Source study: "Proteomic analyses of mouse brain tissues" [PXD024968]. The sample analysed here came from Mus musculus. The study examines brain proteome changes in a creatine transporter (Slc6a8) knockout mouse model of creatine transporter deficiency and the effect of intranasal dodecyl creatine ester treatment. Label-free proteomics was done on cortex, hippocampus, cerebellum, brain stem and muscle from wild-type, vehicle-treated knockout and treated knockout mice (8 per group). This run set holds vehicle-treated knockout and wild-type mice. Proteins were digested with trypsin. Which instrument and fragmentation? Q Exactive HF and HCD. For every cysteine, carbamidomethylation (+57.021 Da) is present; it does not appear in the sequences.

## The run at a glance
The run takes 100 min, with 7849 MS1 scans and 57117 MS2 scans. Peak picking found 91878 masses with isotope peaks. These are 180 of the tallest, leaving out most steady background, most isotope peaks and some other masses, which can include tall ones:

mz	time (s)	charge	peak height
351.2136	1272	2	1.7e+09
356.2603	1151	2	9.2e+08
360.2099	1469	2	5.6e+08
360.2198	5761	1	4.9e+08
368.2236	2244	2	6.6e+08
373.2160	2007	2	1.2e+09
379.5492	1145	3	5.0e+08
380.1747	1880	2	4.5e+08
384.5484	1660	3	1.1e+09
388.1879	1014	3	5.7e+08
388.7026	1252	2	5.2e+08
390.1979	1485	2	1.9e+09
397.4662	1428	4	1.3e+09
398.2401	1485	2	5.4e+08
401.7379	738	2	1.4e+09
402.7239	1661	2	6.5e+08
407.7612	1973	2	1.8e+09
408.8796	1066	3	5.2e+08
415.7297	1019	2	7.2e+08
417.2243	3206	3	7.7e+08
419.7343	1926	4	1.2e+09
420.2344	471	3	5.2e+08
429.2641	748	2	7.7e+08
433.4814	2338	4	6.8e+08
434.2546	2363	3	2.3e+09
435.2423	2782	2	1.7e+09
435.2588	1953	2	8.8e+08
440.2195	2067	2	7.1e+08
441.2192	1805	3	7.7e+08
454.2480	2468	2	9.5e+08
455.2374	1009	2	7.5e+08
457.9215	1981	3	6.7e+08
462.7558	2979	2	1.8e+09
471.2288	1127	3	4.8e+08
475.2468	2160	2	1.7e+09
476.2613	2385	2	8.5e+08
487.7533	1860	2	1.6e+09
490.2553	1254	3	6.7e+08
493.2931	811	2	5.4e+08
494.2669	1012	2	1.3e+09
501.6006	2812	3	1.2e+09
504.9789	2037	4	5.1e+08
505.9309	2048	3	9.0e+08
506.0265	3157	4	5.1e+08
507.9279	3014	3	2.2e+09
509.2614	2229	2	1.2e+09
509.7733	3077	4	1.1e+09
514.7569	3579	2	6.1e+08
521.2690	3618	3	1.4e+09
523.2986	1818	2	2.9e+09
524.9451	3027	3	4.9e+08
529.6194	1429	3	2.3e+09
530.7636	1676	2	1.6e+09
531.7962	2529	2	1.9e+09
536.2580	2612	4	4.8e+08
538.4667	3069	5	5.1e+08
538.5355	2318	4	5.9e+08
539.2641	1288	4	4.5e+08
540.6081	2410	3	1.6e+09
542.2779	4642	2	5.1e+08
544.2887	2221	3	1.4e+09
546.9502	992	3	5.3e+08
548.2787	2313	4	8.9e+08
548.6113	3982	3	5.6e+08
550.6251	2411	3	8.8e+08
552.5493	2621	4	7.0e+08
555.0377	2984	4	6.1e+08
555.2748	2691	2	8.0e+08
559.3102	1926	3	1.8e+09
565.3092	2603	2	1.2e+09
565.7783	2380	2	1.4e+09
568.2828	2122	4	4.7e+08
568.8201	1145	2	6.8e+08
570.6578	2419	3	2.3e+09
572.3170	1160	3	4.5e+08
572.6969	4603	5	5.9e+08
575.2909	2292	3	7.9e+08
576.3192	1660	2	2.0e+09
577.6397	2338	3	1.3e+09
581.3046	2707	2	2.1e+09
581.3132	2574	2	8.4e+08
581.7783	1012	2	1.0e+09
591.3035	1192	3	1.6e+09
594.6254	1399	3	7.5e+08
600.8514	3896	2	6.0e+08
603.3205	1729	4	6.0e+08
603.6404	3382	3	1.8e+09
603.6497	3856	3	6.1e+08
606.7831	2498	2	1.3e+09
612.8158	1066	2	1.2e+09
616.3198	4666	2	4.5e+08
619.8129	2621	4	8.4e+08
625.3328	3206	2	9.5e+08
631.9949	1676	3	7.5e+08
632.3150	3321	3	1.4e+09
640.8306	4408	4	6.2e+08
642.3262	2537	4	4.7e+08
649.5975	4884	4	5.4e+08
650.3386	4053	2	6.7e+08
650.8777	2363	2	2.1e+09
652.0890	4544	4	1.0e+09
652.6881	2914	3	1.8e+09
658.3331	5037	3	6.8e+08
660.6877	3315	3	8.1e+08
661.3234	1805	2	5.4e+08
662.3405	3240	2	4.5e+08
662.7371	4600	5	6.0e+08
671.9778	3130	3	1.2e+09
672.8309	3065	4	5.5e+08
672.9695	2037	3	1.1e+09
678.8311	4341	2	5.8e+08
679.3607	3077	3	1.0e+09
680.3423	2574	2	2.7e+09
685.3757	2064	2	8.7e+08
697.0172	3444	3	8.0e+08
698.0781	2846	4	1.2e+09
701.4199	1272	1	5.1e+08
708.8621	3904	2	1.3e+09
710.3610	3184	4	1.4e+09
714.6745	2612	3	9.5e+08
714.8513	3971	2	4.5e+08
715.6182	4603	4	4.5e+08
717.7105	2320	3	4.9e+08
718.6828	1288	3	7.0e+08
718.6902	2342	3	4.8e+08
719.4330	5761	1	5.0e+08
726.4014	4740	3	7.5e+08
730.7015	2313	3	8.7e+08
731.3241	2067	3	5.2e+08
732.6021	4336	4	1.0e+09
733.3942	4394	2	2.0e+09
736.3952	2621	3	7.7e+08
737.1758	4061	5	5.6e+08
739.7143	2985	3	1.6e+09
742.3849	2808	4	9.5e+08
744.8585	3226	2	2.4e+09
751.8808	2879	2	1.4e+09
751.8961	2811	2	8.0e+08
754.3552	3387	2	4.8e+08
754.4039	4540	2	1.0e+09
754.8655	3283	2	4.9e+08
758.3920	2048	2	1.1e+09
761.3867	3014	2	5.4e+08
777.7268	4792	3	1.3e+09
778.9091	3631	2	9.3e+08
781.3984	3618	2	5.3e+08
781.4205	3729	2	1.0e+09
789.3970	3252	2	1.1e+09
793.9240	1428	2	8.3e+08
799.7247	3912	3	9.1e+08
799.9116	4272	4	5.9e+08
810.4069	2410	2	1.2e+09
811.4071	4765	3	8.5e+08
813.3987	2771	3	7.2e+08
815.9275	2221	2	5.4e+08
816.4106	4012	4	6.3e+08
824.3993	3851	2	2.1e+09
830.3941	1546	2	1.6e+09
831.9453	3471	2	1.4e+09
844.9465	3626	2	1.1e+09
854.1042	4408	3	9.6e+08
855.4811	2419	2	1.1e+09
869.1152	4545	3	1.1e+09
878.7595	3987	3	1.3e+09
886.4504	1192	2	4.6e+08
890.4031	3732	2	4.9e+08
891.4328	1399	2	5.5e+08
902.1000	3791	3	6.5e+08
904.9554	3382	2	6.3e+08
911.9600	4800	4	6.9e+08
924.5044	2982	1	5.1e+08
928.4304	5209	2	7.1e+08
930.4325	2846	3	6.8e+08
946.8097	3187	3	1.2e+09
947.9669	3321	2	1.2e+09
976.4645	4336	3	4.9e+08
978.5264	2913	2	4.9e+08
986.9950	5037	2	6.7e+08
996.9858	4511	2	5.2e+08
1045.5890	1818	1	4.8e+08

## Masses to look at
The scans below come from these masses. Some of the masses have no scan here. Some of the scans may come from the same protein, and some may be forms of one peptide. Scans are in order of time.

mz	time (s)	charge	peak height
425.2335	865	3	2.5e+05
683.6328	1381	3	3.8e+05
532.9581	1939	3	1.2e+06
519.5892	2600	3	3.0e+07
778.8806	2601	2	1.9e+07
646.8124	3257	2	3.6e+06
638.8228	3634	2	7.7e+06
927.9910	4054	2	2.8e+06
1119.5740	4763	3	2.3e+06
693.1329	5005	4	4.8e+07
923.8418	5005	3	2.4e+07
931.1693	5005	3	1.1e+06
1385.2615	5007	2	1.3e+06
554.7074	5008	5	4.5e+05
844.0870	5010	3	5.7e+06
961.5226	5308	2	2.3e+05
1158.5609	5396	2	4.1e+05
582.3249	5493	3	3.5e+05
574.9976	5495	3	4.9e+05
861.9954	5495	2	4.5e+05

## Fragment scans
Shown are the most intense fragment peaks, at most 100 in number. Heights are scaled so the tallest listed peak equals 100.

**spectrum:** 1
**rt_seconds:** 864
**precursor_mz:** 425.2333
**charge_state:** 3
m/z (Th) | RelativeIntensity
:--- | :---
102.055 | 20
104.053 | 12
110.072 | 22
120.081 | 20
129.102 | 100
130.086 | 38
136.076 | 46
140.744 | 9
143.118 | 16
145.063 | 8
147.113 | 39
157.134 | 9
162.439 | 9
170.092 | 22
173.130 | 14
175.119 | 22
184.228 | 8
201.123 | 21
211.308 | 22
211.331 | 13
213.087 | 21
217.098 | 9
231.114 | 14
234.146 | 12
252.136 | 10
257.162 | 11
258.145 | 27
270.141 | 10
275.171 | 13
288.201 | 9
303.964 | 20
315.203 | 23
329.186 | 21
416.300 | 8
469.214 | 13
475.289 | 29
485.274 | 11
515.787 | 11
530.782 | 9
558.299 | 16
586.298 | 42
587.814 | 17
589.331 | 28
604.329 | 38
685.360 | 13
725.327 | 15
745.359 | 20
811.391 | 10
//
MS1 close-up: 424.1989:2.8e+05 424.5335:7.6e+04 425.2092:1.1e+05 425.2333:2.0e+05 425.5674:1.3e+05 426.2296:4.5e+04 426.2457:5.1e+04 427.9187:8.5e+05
Possible peptides:
* VNRESVNSIQK [99%]
From: Carnitine O-acetyltransferase (Crat, P47934)
Peak identities:
| m/z | ion |
|---|---|
| 147.113 | y1 |
| 275.171 | y2 |
| 475.289 | y4 |
| 589.331 | y5 |
| 530.782 | y9(2+) |
| 587.814 | y10(2+) |
| 586.298 | b5 |
| 685.360 | b6 |
| 129.102 | y1-H2O |
| 130.086 | y1-NH3 |
| 257.162 | y2-H2O |
| 258.145 | y2-NH3 |
| 558.299 | a5 |
| 102.055 | E immonium |

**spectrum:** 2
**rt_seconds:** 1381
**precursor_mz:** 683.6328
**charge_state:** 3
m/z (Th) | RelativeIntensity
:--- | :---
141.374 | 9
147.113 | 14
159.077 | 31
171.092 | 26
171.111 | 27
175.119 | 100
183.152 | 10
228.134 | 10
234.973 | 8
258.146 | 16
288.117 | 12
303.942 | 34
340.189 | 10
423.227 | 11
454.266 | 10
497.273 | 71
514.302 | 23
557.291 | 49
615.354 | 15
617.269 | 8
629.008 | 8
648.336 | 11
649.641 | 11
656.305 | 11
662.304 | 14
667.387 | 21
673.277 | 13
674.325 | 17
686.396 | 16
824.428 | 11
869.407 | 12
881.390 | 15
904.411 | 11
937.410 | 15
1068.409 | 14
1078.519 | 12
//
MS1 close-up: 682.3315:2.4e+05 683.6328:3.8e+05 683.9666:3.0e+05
Possible peptides: none found

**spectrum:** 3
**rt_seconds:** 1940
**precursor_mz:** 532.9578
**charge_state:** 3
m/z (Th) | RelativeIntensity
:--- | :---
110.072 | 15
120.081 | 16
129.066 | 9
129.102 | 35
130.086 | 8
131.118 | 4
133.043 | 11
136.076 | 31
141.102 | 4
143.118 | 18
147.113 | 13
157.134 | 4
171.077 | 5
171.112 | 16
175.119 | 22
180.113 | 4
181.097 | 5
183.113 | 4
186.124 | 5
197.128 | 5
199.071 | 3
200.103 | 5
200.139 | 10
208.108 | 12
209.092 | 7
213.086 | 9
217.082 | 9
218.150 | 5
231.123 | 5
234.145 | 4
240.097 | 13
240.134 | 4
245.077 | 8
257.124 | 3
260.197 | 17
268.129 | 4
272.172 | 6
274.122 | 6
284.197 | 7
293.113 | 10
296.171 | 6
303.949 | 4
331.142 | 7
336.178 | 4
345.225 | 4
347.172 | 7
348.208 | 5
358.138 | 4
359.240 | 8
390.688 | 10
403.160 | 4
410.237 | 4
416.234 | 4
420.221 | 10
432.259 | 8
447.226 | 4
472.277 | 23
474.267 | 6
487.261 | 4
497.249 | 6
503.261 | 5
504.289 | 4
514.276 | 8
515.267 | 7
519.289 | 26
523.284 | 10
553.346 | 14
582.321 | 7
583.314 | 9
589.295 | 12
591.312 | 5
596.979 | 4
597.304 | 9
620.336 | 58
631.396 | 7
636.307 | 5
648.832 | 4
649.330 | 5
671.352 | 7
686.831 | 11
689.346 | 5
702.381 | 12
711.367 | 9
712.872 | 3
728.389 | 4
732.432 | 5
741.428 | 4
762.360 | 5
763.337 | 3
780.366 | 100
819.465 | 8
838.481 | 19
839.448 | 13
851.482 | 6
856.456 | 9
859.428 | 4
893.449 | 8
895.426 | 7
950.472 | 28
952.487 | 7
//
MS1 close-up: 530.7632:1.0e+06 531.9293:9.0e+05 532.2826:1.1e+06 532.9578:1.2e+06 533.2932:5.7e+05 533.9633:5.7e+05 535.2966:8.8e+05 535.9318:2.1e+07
Possible peptides:
* QLKEELGAQQPDLK [90%]
From: Sepiapterin reductase (Spr, Q64105)
Peak identities:
| m/z | ion |
|---|---|
| 147.113 | y1 |
| 260.197 | y2 |
| 472.277 | y4 |
| 728.389 | y6 |
| 856.456 | y8 |
| 741.428 | b6 |
| 129.102 | y1-H2O |
| 130.086 | y1-NH3 |
| 582.321 | y5-H2O |
| 583.314 | y5-NH3 |
| 711.367 | y6-NH3 |
| 420.221 | y8-NH3(2+) |

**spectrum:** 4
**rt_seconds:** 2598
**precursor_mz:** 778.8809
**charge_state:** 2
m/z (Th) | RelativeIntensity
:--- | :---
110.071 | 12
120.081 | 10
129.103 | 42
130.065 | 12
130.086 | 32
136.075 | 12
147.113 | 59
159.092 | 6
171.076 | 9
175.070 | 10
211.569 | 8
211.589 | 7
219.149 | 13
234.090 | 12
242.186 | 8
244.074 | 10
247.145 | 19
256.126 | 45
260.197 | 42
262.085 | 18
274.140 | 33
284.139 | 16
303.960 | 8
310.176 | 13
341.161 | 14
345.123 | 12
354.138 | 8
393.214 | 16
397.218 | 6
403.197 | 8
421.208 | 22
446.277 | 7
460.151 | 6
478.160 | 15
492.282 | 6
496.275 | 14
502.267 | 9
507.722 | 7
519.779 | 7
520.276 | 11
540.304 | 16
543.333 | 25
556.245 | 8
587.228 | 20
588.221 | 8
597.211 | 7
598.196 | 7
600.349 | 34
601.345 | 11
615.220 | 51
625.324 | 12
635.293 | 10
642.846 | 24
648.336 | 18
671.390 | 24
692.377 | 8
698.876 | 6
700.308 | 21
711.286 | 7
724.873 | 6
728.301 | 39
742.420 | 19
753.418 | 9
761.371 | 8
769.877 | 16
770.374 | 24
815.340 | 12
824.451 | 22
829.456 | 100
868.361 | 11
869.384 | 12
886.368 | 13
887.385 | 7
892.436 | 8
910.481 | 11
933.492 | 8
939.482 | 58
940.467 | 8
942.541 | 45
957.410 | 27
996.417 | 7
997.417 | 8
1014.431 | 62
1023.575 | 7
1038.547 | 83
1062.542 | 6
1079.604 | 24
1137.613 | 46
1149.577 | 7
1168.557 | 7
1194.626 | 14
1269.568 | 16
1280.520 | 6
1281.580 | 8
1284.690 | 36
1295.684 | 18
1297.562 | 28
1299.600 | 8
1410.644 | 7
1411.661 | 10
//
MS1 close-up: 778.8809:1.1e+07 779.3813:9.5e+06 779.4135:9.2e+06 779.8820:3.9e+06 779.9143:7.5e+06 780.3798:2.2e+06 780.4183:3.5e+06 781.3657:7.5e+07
Possible peptides:
* CTTDHISAAGPWLK [99%]
From: Aconitate hydratase, mitochondrial (Aco2, Q99KI0)
Peak identities:
| m/z | ion |
|---|---|
| 147.113 | y1 |
| 260.197 | y2 |
| 446.277 | y3 |
| 543.333 | y4 |
| 600.349 | y5 |
| 671.390 | y6 |
| 742.420 | y7 |
| 829.456 | y8 |
| 942.541 | y9 |
| 1079.604 | y10 |
| 540.304 | y10(2+) |
| 1194.626 | y11 |
| 1295.684 | y12 |
| 648.336 | y12(2+) |
| 262.085 | b2 |
| 478.160 | b4 |
| 615.220 | b5 |
| 728.301 | b6 |
| 815.340 | b7 |
| 886.368 | b8 |
| 957.410 | b9 |
| 1014.431 | b10 |
| 507.722 | b10(2+) |
| 556.245 | b11(2+) |
| 1297.562 | b12 |
| 1410.644 | b13 |
| 129.103 | y1-H2O |
| 130.086 | y1-NH3 |
| 242.186 | y2-H2O |
| 244.074 | b2-H2O |
| 345.123 | b3-H2O |
| 460.151 | b4-H2O |
| 597.211 | b5-H2O |
| 868.361 | b8-H2O |
| 996.417 | b10-H2O |
| 234.090 | a2 |
| 587.228 | a5 |
| 700.308 | a6 |
| 1269.568 | a12 |
| 769.877 | p-H2O(2+) |
| 770.374 | p-NH3(2+) |
| 284.139 | int(PW) |
| 341.161 | int(GPW) |
| 354.138 | int(TDH) |
| 110.071 | H immonium |
| 159.092 | W immonium |
| 997.417 | b10-H2O isotope |

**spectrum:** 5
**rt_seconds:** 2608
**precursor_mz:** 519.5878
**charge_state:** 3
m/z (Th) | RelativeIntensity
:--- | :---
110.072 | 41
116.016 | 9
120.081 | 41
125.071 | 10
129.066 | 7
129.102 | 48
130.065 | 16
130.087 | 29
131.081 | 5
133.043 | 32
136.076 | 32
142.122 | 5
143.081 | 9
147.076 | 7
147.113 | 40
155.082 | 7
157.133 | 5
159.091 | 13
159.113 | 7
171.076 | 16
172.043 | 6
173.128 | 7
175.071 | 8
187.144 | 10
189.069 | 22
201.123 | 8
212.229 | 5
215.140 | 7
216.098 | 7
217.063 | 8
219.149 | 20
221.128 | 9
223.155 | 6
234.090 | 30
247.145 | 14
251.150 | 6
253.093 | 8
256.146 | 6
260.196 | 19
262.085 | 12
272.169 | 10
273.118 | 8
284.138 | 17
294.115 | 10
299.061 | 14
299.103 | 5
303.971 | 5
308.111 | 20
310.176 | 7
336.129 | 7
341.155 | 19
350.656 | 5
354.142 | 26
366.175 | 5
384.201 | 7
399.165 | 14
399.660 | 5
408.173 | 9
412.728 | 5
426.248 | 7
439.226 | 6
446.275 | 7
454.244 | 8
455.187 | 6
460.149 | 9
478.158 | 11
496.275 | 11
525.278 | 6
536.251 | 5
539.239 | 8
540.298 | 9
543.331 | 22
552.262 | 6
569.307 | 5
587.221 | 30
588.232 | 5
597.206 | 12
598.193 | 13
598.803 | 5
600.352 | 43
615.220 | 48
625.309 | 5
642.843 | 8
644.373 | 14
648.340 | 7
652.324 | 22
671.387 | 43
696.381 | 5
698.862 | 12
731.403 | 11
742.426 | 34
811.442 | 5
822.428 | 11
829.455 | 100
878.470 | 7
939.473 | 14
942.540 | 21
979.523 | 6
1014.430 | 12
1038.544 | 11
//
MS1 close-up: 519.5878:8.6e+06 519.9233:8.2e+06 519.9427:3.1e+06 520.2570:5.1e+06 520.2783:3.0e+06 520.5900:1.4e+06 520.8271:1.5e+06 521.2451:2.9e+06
Same neutral mass as scan 4, in a different charge state and at about the same time. Recurring here: scan 4's y4, y5, y6, y7, y8, y9, y10(2+) and y12(2+).
Possible peptides:
* CTTDHISAAGPWLK [99%]
From: Aconitate hydratase, mitochondrial (Aco2, Q99KI0)
Peak identities:
| m/z | ion |
|---|---|
| 147.113 | y1 |
| 260.196 | y2 |
| 446.275 | y3 |
| 543.331 | y4 |
| 272.169 | y4(2+) |
| 600.352 | y5 |
| 671.387 | y6 |
| 742.426 | y7 |
| 829.455 | y8 |
| 942.540 | y9 |
| 540.298 | y10(2+) |
| 648.340 | y12(2+) |
| 698.862 | y13(2+) |
| 262.085 | b2 |
| 478.158 | b4 |
| 615.220 | b5 |
| 308.111 | b5(2+) |
| 408.173 | b7(2+) |
| 1014.430 | b10 |
| 129.102 | y1-H2O |
| 130.087 | y1-NH3 |
| 811.442 | y8-H2O |
| 460.149 | b4-H2O |
| 597.206 | b5-H2O |
| 299.103 | b5-H2O(2+) |
| 399.165 | b7-H2O(2+) |
| 133.043 | a1 |
| 234.090 | a2 |
| 587.221 | a5 |
| 129.066 | int(AG) |
| 143.081 | int(AA) |
| 155.082 | int(GP) |
| 173.128 | int(IS-CO) |
| 201.123 | int(IS) |
| 223.155 | int(HI-CO) |
| 251.150 | int(HI) |
| 253.093 | int(DH) |
| 256.146 | int(PW-CO) |
| 284.138 | int(PW) |
| 336.129 | int(TDH-H2O) |
| 354.142 | int(TDH) |
| 366.175 | int(DHI) |
| 454.244 | int(GPWL) |
| 455.187 | int(TTDH) |
| 110.072 | H immonium |
| 159.091 | W immonium |

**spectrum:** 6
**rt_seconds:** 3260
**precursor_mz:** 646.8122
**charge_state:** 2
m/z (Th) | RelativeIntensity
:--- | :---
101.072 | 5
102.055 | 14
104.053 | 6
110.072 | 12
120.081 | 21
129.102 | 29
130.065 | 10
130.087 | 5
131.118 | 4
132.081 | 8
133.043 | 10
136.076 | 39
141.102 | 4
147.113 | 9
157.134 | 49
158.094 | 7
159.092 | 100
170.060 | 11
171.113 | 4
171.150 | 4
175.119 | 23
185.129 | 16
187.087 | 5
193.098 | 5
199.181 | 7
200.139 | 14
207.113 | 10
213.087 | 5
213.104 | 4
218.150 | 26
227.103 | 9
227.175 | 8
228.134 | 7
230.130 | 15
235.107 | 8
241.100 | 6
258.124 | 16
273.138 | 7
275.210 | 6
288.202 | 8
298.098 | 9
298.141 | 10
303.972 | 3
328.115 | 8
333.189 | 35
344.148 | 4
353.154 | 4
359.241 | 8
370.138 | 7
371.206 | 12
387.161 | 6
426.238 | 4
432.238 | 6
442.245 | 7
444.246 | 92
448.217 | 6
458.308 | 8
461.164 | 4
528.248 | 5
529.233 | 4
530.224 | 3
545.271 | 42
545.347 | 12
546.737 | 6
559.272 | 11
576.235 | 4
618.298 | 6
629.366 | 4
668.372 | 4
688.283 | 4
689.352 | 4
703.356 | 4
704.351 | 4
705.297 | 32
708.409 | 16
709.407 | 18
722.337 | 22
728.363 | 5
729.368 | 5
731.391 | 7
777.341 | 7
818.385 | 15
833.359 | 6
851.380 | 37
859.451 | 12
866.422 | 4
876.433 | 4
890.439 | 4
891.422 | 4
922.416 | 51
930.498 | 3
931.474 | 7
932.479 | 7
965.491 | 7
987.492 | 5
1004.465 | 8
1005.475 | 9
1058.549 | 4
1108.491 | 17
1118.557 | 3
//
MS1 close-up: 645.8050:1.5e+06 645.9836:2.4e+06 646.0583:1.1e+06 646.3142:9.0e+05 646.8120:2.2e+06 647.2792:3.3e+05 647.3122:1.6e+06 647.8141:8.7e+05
Possible peptides:
* AIWAEYDPEAK [99%]
From: Voltage-dependent L-type calcium channel subunit alpha-1S (Cacna1s, Q02789)
Peak identities:
| m/z | ion |
|---|---|
| 147.113 | y1 |
| 218.150 | y2 |
| 444.246 | y4 |
| 559.272 | y5 |
| 722.337 | y6 |
| 851.380 | y7 |
| 922.416 | y8 |
| 1108.491 | y9 |
| 185.129 | b2 |
| 371.206 | b3 |
| 442.245 | b4 |
| 129.102 | y1-H2O |
| 130.087 | y1-NH3 |
| 200.139 | y2-H2O |
| 426.238 | y4-H2O |
| 157.134 | a2 |
| 213.087 | int(DP) |
| 227.103 | int(PE) |
| 230.130 | int(WA-CO) |
| 258.124 | int(WA) |
| 298.141 | int(PEA) |
| 102.055 | E immonium |
| 136.076 | Y immonium |
| 159.092 | W immonium |

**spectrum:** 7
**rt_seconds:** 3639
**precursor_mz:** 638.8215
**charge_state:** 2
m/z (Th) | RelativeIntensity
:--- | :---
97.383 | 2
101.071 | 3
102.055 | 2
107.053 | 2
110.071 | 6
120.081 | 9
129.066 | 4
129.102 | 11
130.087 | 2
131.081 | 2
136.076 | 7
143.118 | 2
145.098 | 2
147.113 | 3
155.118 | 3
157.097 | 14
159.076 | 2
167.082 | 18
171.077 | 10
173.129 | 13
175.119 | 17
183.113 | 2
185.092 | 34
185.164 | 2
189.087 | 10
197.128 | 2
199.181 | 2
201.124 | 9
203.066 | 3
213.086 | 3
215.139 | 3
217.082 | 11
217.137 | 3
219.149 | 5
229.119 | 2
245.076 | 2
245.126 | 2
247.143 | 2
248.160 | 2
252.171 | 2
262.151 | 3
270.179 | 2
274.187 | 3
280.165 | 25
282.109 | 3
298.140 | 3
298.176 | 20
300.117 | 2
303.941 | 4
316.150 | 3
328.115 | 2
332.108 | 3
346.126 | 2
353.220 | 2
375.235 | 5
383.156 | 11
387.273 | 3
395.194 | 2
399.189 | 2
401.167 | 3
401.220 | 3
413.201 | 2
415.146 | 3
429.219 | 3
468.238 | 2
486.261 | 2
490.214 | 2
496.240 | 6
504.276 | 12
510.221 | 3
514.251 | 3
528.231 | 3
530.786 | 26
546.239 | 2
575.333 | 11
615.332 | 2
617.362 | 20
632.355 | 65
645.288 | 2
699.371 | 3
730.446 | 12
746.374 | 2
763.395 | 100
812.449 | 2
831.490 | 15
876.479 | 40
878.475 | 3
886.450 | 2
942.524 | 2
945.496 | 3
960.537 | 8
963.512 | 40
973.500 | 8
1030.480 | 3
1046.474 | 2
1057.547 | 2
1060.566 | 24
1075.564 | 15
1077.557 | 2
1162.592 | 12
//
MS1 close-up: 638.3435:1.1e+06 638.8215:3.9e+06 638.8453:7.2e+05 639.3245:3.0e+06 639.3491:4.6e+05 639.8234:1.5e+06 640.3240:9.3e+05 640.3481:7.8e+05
Possible peptides:
* TDPSIMGGMIVR [99%]
From: ATP synthase peripheral stalk subunit OSCP, mitochondrial (Atp5po, Q9DB20)
Peak identities:
| m/z | ion |
|---|---|
| 175.119 | y1 |
| 274.187 | y2 |
| 387.273 | y3 |
| 575.333 | y5 |
| 632.355 | y6 |
| 763.395 | y7 |
| 876.479 | y8 |
| 963.512 | y9 |
| 1060.566 | y10 |
| 530.786 | y10(2+) |
| 217.082 | b2 |
| 401.167 | b4 |
| 514.251 | b5 |
| 645.288 | b6 |
| 615.332 | y6-NH3 |
| 746.374 | y7-NH3 |
| 945.496 | y9-H2O |
| 383.156 | b4-H2O |
| 496.240 | b5-H2O |
| 189.087 | a2 |
| 157.097 | int(PS-CO) |
| 167.082 | int(PS-H2O) |
| 185.092 | int(PS) |
| 213.086 | int(DP) |
| 280.165 | int(PSI-H2O) |
| 282.109 | int(DPS-H2O) |
| 298.176 | int(PSI) |
| 300.117 | int(DPS) |
| 401.220 | int(GMIV) |
| 413.201 | int(DPSI) |
| 429.219 | int(PSIM) |
Probably co-isolated: LSDETLLEISR, 2+, precursor 638.34. Ions: b2 201.124, y2 262.151, b3 316.150, y3 375.235, y4 504.276, b5 546.239, y5 617.362, y6 730.446, y7 831.490, y8 960.537, y9 1075.564, y10 1162.592

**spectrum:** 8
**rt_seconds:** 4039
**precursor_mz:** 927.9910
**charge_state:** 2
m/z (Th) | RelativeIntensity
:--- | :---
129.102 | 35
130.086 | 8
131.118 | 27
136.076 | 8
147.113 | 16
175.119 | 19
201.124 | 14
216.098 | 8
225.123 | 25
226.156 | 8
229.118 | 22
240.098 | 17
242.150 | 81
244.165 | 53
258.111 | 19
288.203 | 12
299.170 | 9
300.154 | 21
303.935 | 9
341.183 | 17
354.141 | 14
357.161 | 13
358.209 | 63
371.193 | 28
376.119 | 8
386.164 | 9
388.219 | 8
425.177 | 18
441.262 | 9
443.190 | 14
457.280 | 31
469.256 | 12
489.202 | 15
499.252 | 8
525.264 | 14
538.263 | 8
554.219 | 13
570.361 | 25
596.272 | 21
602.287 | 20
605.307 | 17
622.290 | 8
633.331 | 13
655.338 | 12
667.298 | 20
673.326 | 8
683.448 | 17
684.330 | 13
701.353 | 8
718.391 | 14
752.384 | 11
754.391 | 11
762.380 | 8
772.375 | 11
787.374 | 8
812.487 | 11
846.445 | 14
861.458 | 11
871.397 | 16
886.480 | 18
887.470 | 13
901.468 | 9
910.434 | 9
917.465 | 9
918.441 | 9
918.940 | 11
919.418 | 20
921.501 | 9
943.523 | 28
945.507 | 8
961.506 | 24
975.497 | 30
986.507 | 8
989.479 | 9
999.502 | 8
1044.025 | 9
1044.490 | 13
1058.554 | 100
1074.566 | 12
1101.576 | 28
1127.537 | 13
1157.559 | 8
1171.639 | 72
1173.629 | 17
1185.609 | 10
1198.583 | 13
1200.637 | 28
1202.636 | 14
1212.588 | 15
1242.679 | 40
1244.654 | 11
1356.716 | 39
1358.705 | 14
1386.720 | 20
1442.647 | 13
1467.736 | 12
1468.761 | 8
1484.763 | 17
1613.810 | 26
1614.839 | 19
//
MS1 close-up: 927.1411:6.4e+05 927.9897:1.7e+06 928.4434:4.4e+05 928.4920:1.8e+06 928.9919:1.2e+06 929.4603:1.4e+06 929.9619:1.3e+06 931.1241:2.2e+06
Possible peptides:
* LQEQNAIDMEIIVNPK [90%]
From: UTP--glucose-1-phosphate uridylyltransferase (Ugp2, Q91ZJ5)
Peak identities:
| m/z | ion |
|---|---|
| 147.113 | y1 |
| 244.165 | y2 |
| 358.209 | y3 |
| 457.280 | y4 |
| 570.361 | y5 |
| 683.448 | y6 |
| 812.487 | y7 |
| 943.523 | y8 |
| 1058.554 | y9 |
| 1171.639 | y10 |
| 1242.679 | y11 |
| 1356.716 | y12 |
| 1484.763 | y13 |
| 1613.810 | y14 |
| 242.150 | b2 |
| 371.193 | b3 |
| 499.252 | b4 |
| 684.330 | b6 |
| 129.102 | y1-H2O |
| 130.086 | y1-NH3 |
| 226.156 | y2-H2O |
| 341.183 | y3-NH3 |
| 1467.736 | y13-NH3 |
| 225.123 | b2-NH3 |
| 596.272 | b5-NH3 |
| 667.298 | b6-NH3 |
| 201.124 | int(ID-CO) |
| 229.118 | int(ID) |
| 299.170 | int(NAI) |
| 300.154 | int(AID) |
| 376.119 | int(DME) |
| 386.164 | int(QEQ) |
| 443.190 | int(EQNA) |
| 489.202 | int(IDME) |

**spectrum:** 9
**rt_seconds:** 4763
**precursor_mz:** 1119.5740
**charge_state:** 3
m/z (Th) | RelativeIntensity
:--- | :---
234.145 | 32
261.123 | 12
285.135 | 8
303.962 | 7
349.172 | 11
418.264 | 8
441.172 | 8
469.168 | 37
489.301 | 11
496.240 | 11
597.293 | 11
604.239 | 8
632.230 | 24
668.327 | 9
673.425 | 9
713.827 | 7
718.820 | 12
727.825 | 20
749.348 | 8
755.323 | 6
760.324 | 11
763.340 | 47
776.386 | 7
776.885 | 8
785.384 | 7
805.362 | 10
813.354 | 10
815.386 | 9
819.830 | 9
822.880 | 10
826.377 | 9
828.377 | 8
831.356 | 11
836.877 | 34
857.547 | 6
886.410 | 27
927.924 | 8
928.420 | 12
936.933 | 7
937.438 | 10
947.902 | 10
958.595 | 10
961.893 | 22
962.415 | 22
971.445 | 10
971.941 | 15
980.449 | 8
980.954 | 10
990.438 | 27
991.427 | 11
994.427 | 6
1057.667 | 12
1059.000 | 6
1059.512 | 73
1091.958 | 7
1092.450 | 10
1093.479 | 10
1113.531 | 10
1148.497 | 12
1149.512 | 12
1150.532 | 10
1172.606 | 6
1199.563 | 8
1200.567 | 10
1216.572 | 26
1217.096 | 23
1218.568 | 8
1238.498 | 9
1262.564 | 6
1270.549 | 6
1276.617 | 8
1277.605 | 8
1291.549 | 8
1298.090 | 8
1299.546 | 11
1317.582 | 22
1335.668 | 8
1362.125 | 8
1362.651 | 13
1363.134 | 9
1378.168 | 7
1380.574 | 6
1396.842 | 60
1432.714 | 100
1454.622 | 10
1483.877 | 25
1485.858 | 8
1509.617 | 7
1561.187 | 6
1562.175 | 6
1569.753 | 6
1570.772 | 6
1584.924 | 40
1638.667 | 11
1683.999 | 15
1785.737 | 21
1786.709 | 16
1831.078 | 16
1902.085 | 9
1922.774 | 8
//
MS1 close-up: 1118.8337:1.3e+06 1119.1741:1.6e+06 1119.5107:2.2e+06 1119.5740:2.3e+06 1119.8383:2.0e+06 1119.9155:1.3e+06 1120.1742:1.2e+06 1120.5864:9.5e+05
Possible peptides:
* NFTGRNDANPETHAFVTSPEIVTALAIAGTLK picked at isotope +1 [90%]
From: Aconitate hydratase, mitochondrial (Aco2, Q99KI0)
Peak identities:
| m/z | ion |
|---|---|
| 418.264 | y4 |
| 489.301 | y5 |
| 673.425 | y7 |
| 857.547 | y9 |
| 958.595 | y10 |
| 1057.667 | y11 |
| 1396.842 | y14 |
| 1483.877 | y15 |
| 1584.924 | y16 |
| 1683.999 | y17 |
| 1831.078 | y18 |
| 1902.085 | y19 |
| 805.362 | b7 |
| 990.438 | b9 |
| 1317.582 | b12 |
| 1454.622 | b13 |
| 727.825 | b13(2+) |
| 763.340 | b14(2+) |
| 836.877 | b15(2+) |
| 886.410 | b16(2+) |
| 936.933 | b17(2+) |
| 980.449 | b18(2+) |
| 1199.563 | b22(2+) |
| 718.820 | b13-H2O(2+) |
| 927.924 | b17-H2O(2+) |
| 928.420 | b17-NH3(2+) |
| 971.445 | b18-H2O(2+) |
| 971.941 | b18-NH3(2+) |
| 1276.617 | b24-H2O(2+) |
| 937.438 | b17(2+) isotope |
| 980.954 | b18(2+) isotope |

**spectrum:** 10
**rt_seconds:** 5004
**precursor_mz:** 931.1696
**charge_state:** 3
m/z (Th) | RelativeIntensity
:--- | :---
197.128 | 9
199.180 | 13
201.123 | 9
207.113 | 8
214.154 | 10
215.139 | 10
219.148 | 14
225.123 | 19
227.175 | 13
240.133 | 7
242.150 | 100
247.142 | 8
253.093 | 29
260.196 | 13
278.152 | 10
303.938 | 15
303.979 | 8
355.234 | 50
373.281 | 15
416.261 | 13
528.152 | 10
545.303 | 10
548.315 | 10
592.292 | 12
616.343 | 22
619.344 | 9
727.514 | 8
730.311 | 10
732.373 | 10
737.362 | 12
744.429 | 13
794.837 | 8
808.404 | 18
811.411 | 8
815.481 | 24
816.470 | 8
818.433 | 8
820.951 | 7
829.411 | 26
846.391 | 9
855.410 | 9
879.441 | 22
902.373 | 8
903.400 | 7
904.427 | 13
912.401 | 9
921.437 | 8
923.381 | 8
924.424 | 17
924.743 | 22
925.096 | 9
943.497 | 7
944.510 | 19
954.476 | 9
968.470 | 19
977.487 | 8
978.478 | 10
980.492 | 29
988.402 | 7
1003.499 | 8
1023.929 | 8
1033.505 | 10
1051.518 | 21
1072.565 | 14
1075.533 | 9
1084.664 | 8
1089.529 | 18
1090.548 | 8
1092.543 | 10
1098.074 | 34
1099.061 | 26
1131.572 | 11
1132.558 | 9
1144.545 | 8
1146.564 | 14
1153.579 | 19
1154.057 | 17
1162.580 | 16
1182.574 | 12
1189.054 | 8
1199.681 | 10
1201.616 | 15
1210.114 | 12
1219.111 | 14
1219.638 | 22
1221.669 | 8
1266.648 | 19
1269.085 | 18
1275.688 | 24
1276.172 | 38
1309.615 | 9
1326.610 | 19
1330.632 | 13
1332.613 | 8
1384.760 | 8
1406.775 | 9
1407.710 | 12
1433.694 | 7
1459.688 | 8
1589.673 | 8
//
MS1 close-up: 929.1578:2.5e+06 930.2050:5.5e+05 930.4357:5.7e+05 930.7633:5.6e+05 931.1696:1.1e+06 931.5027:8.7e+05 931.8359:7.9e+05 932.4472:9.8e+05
Possible peptides:
* LQLLEPFDKWDGKDLEDLQILIK with a sodium ion in place of a proton (+21.982 Da); the site is not settled [90%]
From: Aconitate hydratase, mitochondrial (Aco2, Q99KI0)
Peak identities:
| m/z | ion |
|---|---|
| 260.196 | y2 |
| 373.281 | y3 |
| 727.514 | y6 |
| 1084.664 | y9 |
| 1199.681 | y10 |
| 1098.074 | y18(2+) |
| 1162.580 | y19(2+) |
| 1219.111 | y20(2+) |
| 1275.688 | y21(2+) |
| 242.150 | b2 |
| 355.234 | b3 |
| 978.478 | b8 |
| 1407.710 | b11 |
| 1089.529 | b18(2+) |
| 1153.579 | b19(2+) |
| 1210.114 | b20(2+) |
| 1266.648 | b21(2+) |
| 1154.057 | y19-NH3(2+) |
| 225.123 | b2-NH3 |
| 1144.545 | b19-H2O(2+) |
| 1201.616 | b20-NH3(2+) |
| 214.154 | a2 |

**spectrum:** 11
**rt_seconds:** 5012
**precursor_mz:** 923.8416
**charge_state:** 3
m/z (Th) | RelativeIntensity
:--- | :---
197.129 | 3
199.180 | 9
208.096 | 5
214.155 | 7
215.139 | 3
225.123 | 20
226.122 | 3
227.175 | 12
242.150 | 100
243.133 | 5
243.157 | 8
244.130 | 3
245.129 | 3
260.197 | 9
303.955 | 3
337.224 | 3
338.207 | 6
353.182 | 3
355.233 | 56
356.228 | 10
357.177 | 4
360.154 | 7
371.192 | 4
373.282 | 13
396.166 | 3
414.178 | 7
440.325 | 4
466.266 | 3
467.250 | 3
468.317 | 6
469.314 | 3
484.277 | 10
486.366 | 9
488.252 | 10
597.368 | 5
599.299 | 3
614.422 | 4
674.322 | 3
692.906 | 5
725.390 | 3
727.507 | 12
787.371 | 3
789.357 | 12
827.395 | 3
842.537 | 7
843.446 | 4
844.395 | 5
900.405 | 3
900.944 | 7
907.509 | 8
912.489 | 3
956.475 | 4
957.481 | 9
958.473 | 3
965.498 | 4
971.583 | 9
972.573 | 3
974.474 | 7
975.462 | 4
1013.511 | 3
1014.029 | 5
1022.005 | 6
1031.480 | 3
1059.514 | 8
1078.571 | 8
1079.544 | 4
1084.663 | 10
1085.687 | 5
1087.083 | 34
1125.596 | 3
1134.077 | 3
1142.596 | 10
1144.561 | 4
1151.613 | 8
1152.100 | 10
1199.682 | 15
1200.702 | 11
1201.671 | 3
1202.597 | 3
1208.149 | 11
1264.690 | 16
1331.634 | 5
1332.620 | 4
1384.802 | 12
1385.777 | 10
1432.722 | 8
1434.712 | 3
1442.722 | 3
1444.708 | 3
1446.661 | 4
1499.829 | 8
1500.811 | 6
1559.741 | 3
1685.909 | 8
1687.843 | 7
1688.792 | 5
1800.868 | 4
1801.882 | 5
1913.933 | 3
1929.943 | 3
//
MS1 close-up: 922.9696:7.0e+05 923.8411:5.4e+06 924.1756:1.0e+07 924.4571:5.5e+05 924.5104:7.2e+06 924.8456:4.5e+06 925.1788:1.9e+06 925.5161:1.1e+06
Compared with scan 10, this peptide measures about 21.98 Da lighter. Shared peaks include that scan's b2, b3, y2, y3, y6, y9 and y10. Moved by the same mass, divided by the ion's charge: scan 10's b19(2+) to 1142.596, y18(2+) to 1087.083, y19(2+) to 1151.613, y21(2+) to 1264.690.
Possible peptides:
* LQLLEPFDKWDGKDLEDLQILIK [99%]
From: Aconitate hydratase, mitochondrial (Aco2, Q99KI0)
Peak identities:
| m/z | ion |
|---|---|
| 260.197 | y2 |
| 373.282 | y3 |
| 486.366 | y4 |
| 614.422 | y5 |
| 727.507 | y6 |
| 842.537 | y7 |
| 971.583 | y8 |
| 1084.663 | y9 |
| 1199.682 | y10 |
| 1384.802 | y12 |
| 692.906 | y12(2+) |
| 1499.829 | y13 |
| 1685.909 | y14 |
| 907.509 | y15(2+) |
| 1087.083 | y18(2+) |
| 1151.613 | y19(2+) |
| 1208.149 | y20(2+) |
| 1264.690 | y21(2+) |
| 242.150 | b2 |
| 355.233 | b3 |
| 468.317 | b4 |
| 597.368 | b5 |
| 1442.722 | b12 |
| 843.446 | b14(2+) |
| 1022.005 | b17(2+) |
| 1142.596 | b19(2+) |
| 1078.571 | y18-NH3(2+) |
| 225.123 | b2-NH3 |
| 337.224 | b3-H2O |
| 338.207 | b3-NH3 |
| 1013.511 | b17-NH3(2+) |
| 1134.077 | b19-NH3(2+) |
| 214.155 | a2 |
| 440.325 | a4 |
| 199.180 | int(LL-CO) |
| 215.139 | int(LE-CO) |
| 227.175 | int(LL) |
| 243.133 | int(LE) |
| 244.130 | int(DK) |
| 245.129 | int(PF) |
| 357.177 | int(DLQ) |
| 360.154 | int(PFD) |
| 484.277 | int(QLLE) |
| 488.252 | int(PFDK) |
| 789.357 | int(PFDKWD) |

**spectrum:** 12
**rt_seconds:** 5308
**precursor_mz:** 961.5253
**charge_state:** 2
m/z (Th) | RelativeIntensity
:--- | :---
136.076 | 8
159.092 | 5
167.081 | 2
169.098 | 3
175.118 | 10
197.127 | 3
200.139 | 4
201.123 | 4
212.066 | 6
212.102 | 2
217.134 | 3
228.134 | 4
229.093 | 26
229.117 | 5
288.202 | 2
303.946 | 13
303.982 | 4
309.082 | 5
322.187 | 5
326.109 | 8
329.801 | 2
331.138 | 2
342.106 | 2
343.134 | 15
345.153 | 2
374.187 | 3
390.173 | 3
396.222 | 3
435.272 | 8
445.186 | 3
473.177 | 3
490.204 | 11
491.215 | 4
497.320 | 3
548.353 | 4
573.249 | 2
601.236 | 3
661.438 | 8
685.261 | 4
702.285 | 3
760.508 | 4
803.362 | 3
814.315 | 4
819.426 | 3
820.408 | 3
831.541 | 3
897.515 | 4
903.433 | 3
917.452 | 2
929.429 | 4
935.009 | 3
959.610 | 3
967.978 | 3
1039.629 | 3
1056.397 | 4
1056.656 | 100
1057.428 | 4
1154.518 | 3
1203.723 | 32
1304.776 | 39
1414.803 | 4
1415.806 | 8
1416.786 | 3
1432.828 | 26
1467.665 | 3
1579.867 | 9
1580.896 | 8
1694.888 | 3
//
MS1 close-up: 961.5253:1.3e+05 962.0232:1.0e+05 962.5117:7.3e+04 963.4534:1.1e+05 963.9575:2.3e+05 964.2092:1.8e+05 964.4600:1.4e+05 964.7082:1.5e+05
Possible peptides:
* NNNFQTFPQAVLLLFR [90%]
From: Voltage-dependent L-type calcium channel subunit alpha-1S (Cacna1s, Q02789) (or a close relative)
Peak identities:
| m/z | ion |
|---|---|
| 175.118 | y1 |
| 322.187 | y2 |
| 435.272 | y3 |
| 548.353 | y4 |
| 661.438 | y5 |
| 760.508 | y6 |
| 831.541 | y7 |
| 959.610 | y8 |
| 1056.656 | y9 |
| 1203.723 | y10 |
| 1304.776 | y11 |
| 1432.828 | y12 |
| 229.093 | b2 |
| 343.134 | b3 |
| 490.204 | b4 |
| 1039.629 | y9-NH3 |
| 1415.806 | y12-NH3 |
| 212.066 | b2-NH3 |
| 326.109 | b3-NH3 |
| 473.177 | b4-NH3 |
| 601.236 | b5-NH3 |
| 702.285 | b6-NH3 |
| 396.222 | int(PQAV) |

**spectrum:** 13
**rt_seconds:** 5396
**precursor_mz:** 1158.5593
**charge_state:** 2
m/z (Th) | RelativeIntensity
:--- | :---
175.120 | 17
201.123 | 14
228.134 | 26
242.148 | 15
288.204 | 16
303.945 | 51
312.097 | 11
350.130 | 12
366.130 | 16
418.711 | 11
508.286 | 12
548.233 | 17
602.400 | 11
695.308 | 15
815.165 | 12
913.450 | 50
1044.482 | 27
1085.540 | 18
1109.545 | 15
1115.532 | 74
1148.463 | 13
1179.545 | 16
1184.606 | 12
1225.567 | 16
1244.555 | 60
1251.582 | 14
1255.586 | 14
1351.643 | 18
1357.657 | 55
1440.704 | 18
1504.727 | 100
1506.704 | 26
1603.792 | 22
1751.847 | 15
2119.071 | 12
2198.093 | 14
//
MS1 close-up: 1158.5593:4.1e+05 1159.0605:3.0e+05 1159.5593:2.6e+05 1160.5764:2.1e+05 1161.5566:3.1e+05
Possible peptides:
* SIYSDFVFLEAMYNQGYIR [99%]
From: NADH dehydrogenase [ubiquinone] 1 alpha subcomplex subunit 10, mitochondrial (Ndufa10, Q99LC3)
Peak identities:
| m/z | ion |
|---|---|
| 175.120 | y1 |
| 288.204 | y2 |
| 508.286 | y4 |
| 913.450 | y7 |
| 1044.482 | y8 |
| 1115.532 | y9 |
| 1244.555 | y10 |
| 1357.657 | y11 |
| 1504.727 | y12 |
| 1603.792 | y13 |
| 201.123 | b2 |
| 548.233 | b5-H2O |
| 695.308 | b6-H2O |
| 366.130 | int(YSD) |

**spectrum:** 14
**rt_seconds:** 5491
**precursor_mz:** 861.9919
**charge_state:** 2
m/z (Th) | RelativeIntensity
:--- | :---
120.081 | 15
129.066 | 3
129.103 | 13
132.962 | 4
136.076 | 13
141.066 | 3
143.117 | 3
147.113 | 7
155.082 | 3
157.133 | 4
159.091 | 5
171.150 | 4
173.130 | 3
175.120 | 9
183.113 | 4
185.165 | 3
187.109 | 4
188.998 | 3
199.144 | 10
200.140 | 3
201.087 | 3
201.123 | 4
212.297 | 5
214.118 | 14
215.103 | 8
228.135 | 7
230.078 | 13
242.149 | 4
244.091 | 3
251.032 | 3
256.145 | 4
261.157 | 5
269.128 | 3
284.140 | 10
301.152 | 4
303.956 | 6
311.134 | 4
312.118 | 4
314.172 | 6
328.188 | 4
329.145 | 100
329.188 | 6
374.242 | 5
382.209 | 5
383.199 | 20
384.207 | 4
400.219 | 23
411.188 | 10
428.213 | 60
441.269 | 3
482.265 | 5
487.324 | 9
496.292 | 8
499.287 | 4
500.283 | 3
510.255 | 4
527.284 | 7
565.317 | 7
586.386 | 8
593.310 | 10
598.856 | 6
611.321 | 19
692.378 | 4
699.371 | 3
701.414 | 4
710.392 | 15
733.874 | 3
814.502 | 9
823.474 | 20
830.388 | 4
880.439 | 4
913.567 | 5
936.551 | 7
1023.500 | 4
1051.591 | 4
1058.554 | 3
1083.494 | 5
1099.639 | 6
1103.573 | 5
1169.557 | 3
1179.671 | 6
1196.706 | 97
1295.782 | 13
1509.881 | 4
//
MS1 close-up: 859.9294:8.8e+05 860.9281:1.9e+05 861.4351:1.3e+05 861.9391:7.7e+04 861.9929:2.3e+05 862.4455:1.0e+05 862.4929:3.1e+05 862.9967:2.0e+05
Possible peptides:
* VNDVVPWVLDVILNK [99%]
From: Proteasome adapter and scaffold protein ECM29 (Ecpas, Q6PDI5)
Peak identities:
| m/z | ion |
|---|---|
| 147.113 | y1 |
| 261.157 | y2 |
| 374.242 | y3 |
| 487.324 | y4 |
| 586.386 | y5 |
| 701.414 | y6 |
| 814.502 | y7 |
| 913.567 | y8 |
| 1099.639 | y9 |
| 1196.706 | y10 |
| 598.856 | y10(2+) |
| 1295.782 | y11 |
| 1509.881 | y13 |
| 214.118 | b2 |
| 329.145 | b3 |
| 428.213 | b4 |
| 527.284 | b5 |
| 129.103 | y1-H2O |
| 1179.671 | y10-NH3 |
| 311.134 | b3-H2O |
| 312.118 | b3-NH3 |
| 411.188 | b4-NH3 |
| 510.255 | b5-NH3 |
| 301.152 | a3 |
| 400.219 | a4 |
| 499.287 | a5 |
| 171.150 | int(VV-CO) |
| 187.109 | int(DV-CO) |
| 199.144 | int(VV) |
| 200.140 | int(LN-CO) |
| 215.103 | int(DV) |
| 228.135 | int(LN) |
| 230.078 | int(ND) |
| 256.145 | int(PW-CO) |
| 284.140 | int(PW) |
| 314.172 | int(DVV) |
| 328.188 | int(VLD) |
| 441.269 | int(LDVI) |
| 496.292 | int(PWVL) |
| 611.321 | int(PWVLD) |
| 710.392 | int(PWVLDV) |
| 159.091 | W immonium |

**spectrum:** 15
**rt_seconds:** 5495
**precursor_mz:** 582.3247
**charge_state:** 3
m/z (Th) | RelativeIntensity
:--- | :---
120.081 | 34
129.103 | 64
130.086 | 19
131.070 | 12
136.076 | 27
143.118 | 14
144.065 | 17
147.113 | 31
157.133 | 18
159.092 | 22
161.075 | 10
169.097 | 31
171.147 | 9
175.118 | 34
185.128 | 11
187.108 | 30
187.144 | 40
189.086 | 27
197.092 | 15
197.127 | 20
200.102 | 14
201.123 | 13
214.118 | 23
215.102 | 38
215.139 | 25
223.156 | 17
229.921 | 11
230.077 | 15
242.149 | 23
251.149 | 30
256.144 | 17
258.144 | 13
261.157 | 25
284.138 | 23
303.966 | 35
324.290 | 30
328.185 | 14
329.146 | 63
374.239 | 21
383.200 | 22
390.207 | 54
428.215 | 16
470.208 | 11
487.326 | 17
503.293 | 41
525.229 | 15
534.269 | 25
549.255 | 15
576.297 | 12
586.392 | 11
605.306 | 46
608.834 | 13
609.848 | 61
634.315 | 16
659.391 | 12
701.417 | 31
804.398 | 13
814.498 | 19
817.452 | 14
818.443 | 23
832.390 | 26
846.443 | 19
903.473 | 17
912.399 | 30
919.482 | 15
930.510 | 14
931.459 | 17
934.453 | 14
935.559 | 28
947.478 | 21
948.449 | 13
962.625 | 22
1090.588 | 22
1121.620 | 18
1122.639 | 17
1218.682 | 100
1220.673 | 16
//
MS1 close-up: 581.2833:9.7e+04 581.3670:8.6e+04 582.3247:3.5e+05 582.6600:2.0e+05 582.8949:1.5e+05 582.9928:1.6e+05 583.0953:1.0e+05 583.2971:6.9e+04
Possible peptides: unidentified

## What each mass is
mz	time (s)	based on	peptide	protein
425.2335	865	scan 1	VNRESVNSIQK	Crat
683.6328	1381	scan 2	unknown	-
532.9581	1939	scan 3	QLKEELGAQQPDLK	Spr
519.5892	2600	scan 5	CTTDHISAAGPWLK	Aco2
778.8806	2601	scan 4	CTTDHISAAGPWLK	Aco2
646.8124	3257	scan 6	AIWAEYDPEAK	Cacna1s
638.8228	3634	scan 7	TDPSIMGGMIVR	Atp5po
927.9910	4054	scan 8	LQEQNAIDMEIIVNPK	Ugp2
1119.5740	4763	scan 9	NFTGRNDANPETHAFVTSPEIVTALAIAGTLK picked at isotope +1	Aco2
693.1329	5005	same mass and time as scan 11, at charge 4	LQLLEPFDKWDGKDLEDLQILIK	Aco2
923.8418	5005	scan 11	LQLLEPFDKWDGKDLEDLQILIK	Aco2
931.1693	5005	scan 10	LQLLEPFDKWDGKDLEDLQILIK, carrying a sodium ion in place of a proton (+21.982 Da) at an undetermined site	Aco2
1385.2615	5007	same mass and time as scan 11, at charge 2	LQLLEPFDKWDGKDLEDLQILIK	Aco2
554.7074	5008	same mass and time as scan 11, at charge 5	LQLLEPFDKWDGKDLEDLQILIK	Aco2
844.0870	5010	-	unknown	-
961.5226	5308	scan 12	NNNFQTFPQAVLLLFR	Cacna1s (or a close relative)
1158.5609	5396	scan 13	SIYSDFVFLEAMYNQGYIR	Ndufa10
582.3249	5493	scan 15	unknown	-
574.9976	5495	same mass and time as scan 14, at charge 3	VNDVVPWVLDVILNK	Ecpas
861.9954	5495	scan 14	VNDVVPWVLDVILNK	Ecpas

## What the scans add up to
- Scans 4, 5, 9, 10 and 11: 3 peptides of Aconitate hydratase, mitochondrial (Aco2, Q99KI0). These scans cover residues 475-506, 565-587 and 592-605 of its 780 residues.
- Scans 6 and 12: 2 peptides of Voltage-dependent L-type calcium channel subunit alpha-1S (Cacna1s, Q02789). These scans cover residues 1303-1318 and 1404-1414 of its 1852 residues. 1 of the peptides could also come from a close relative.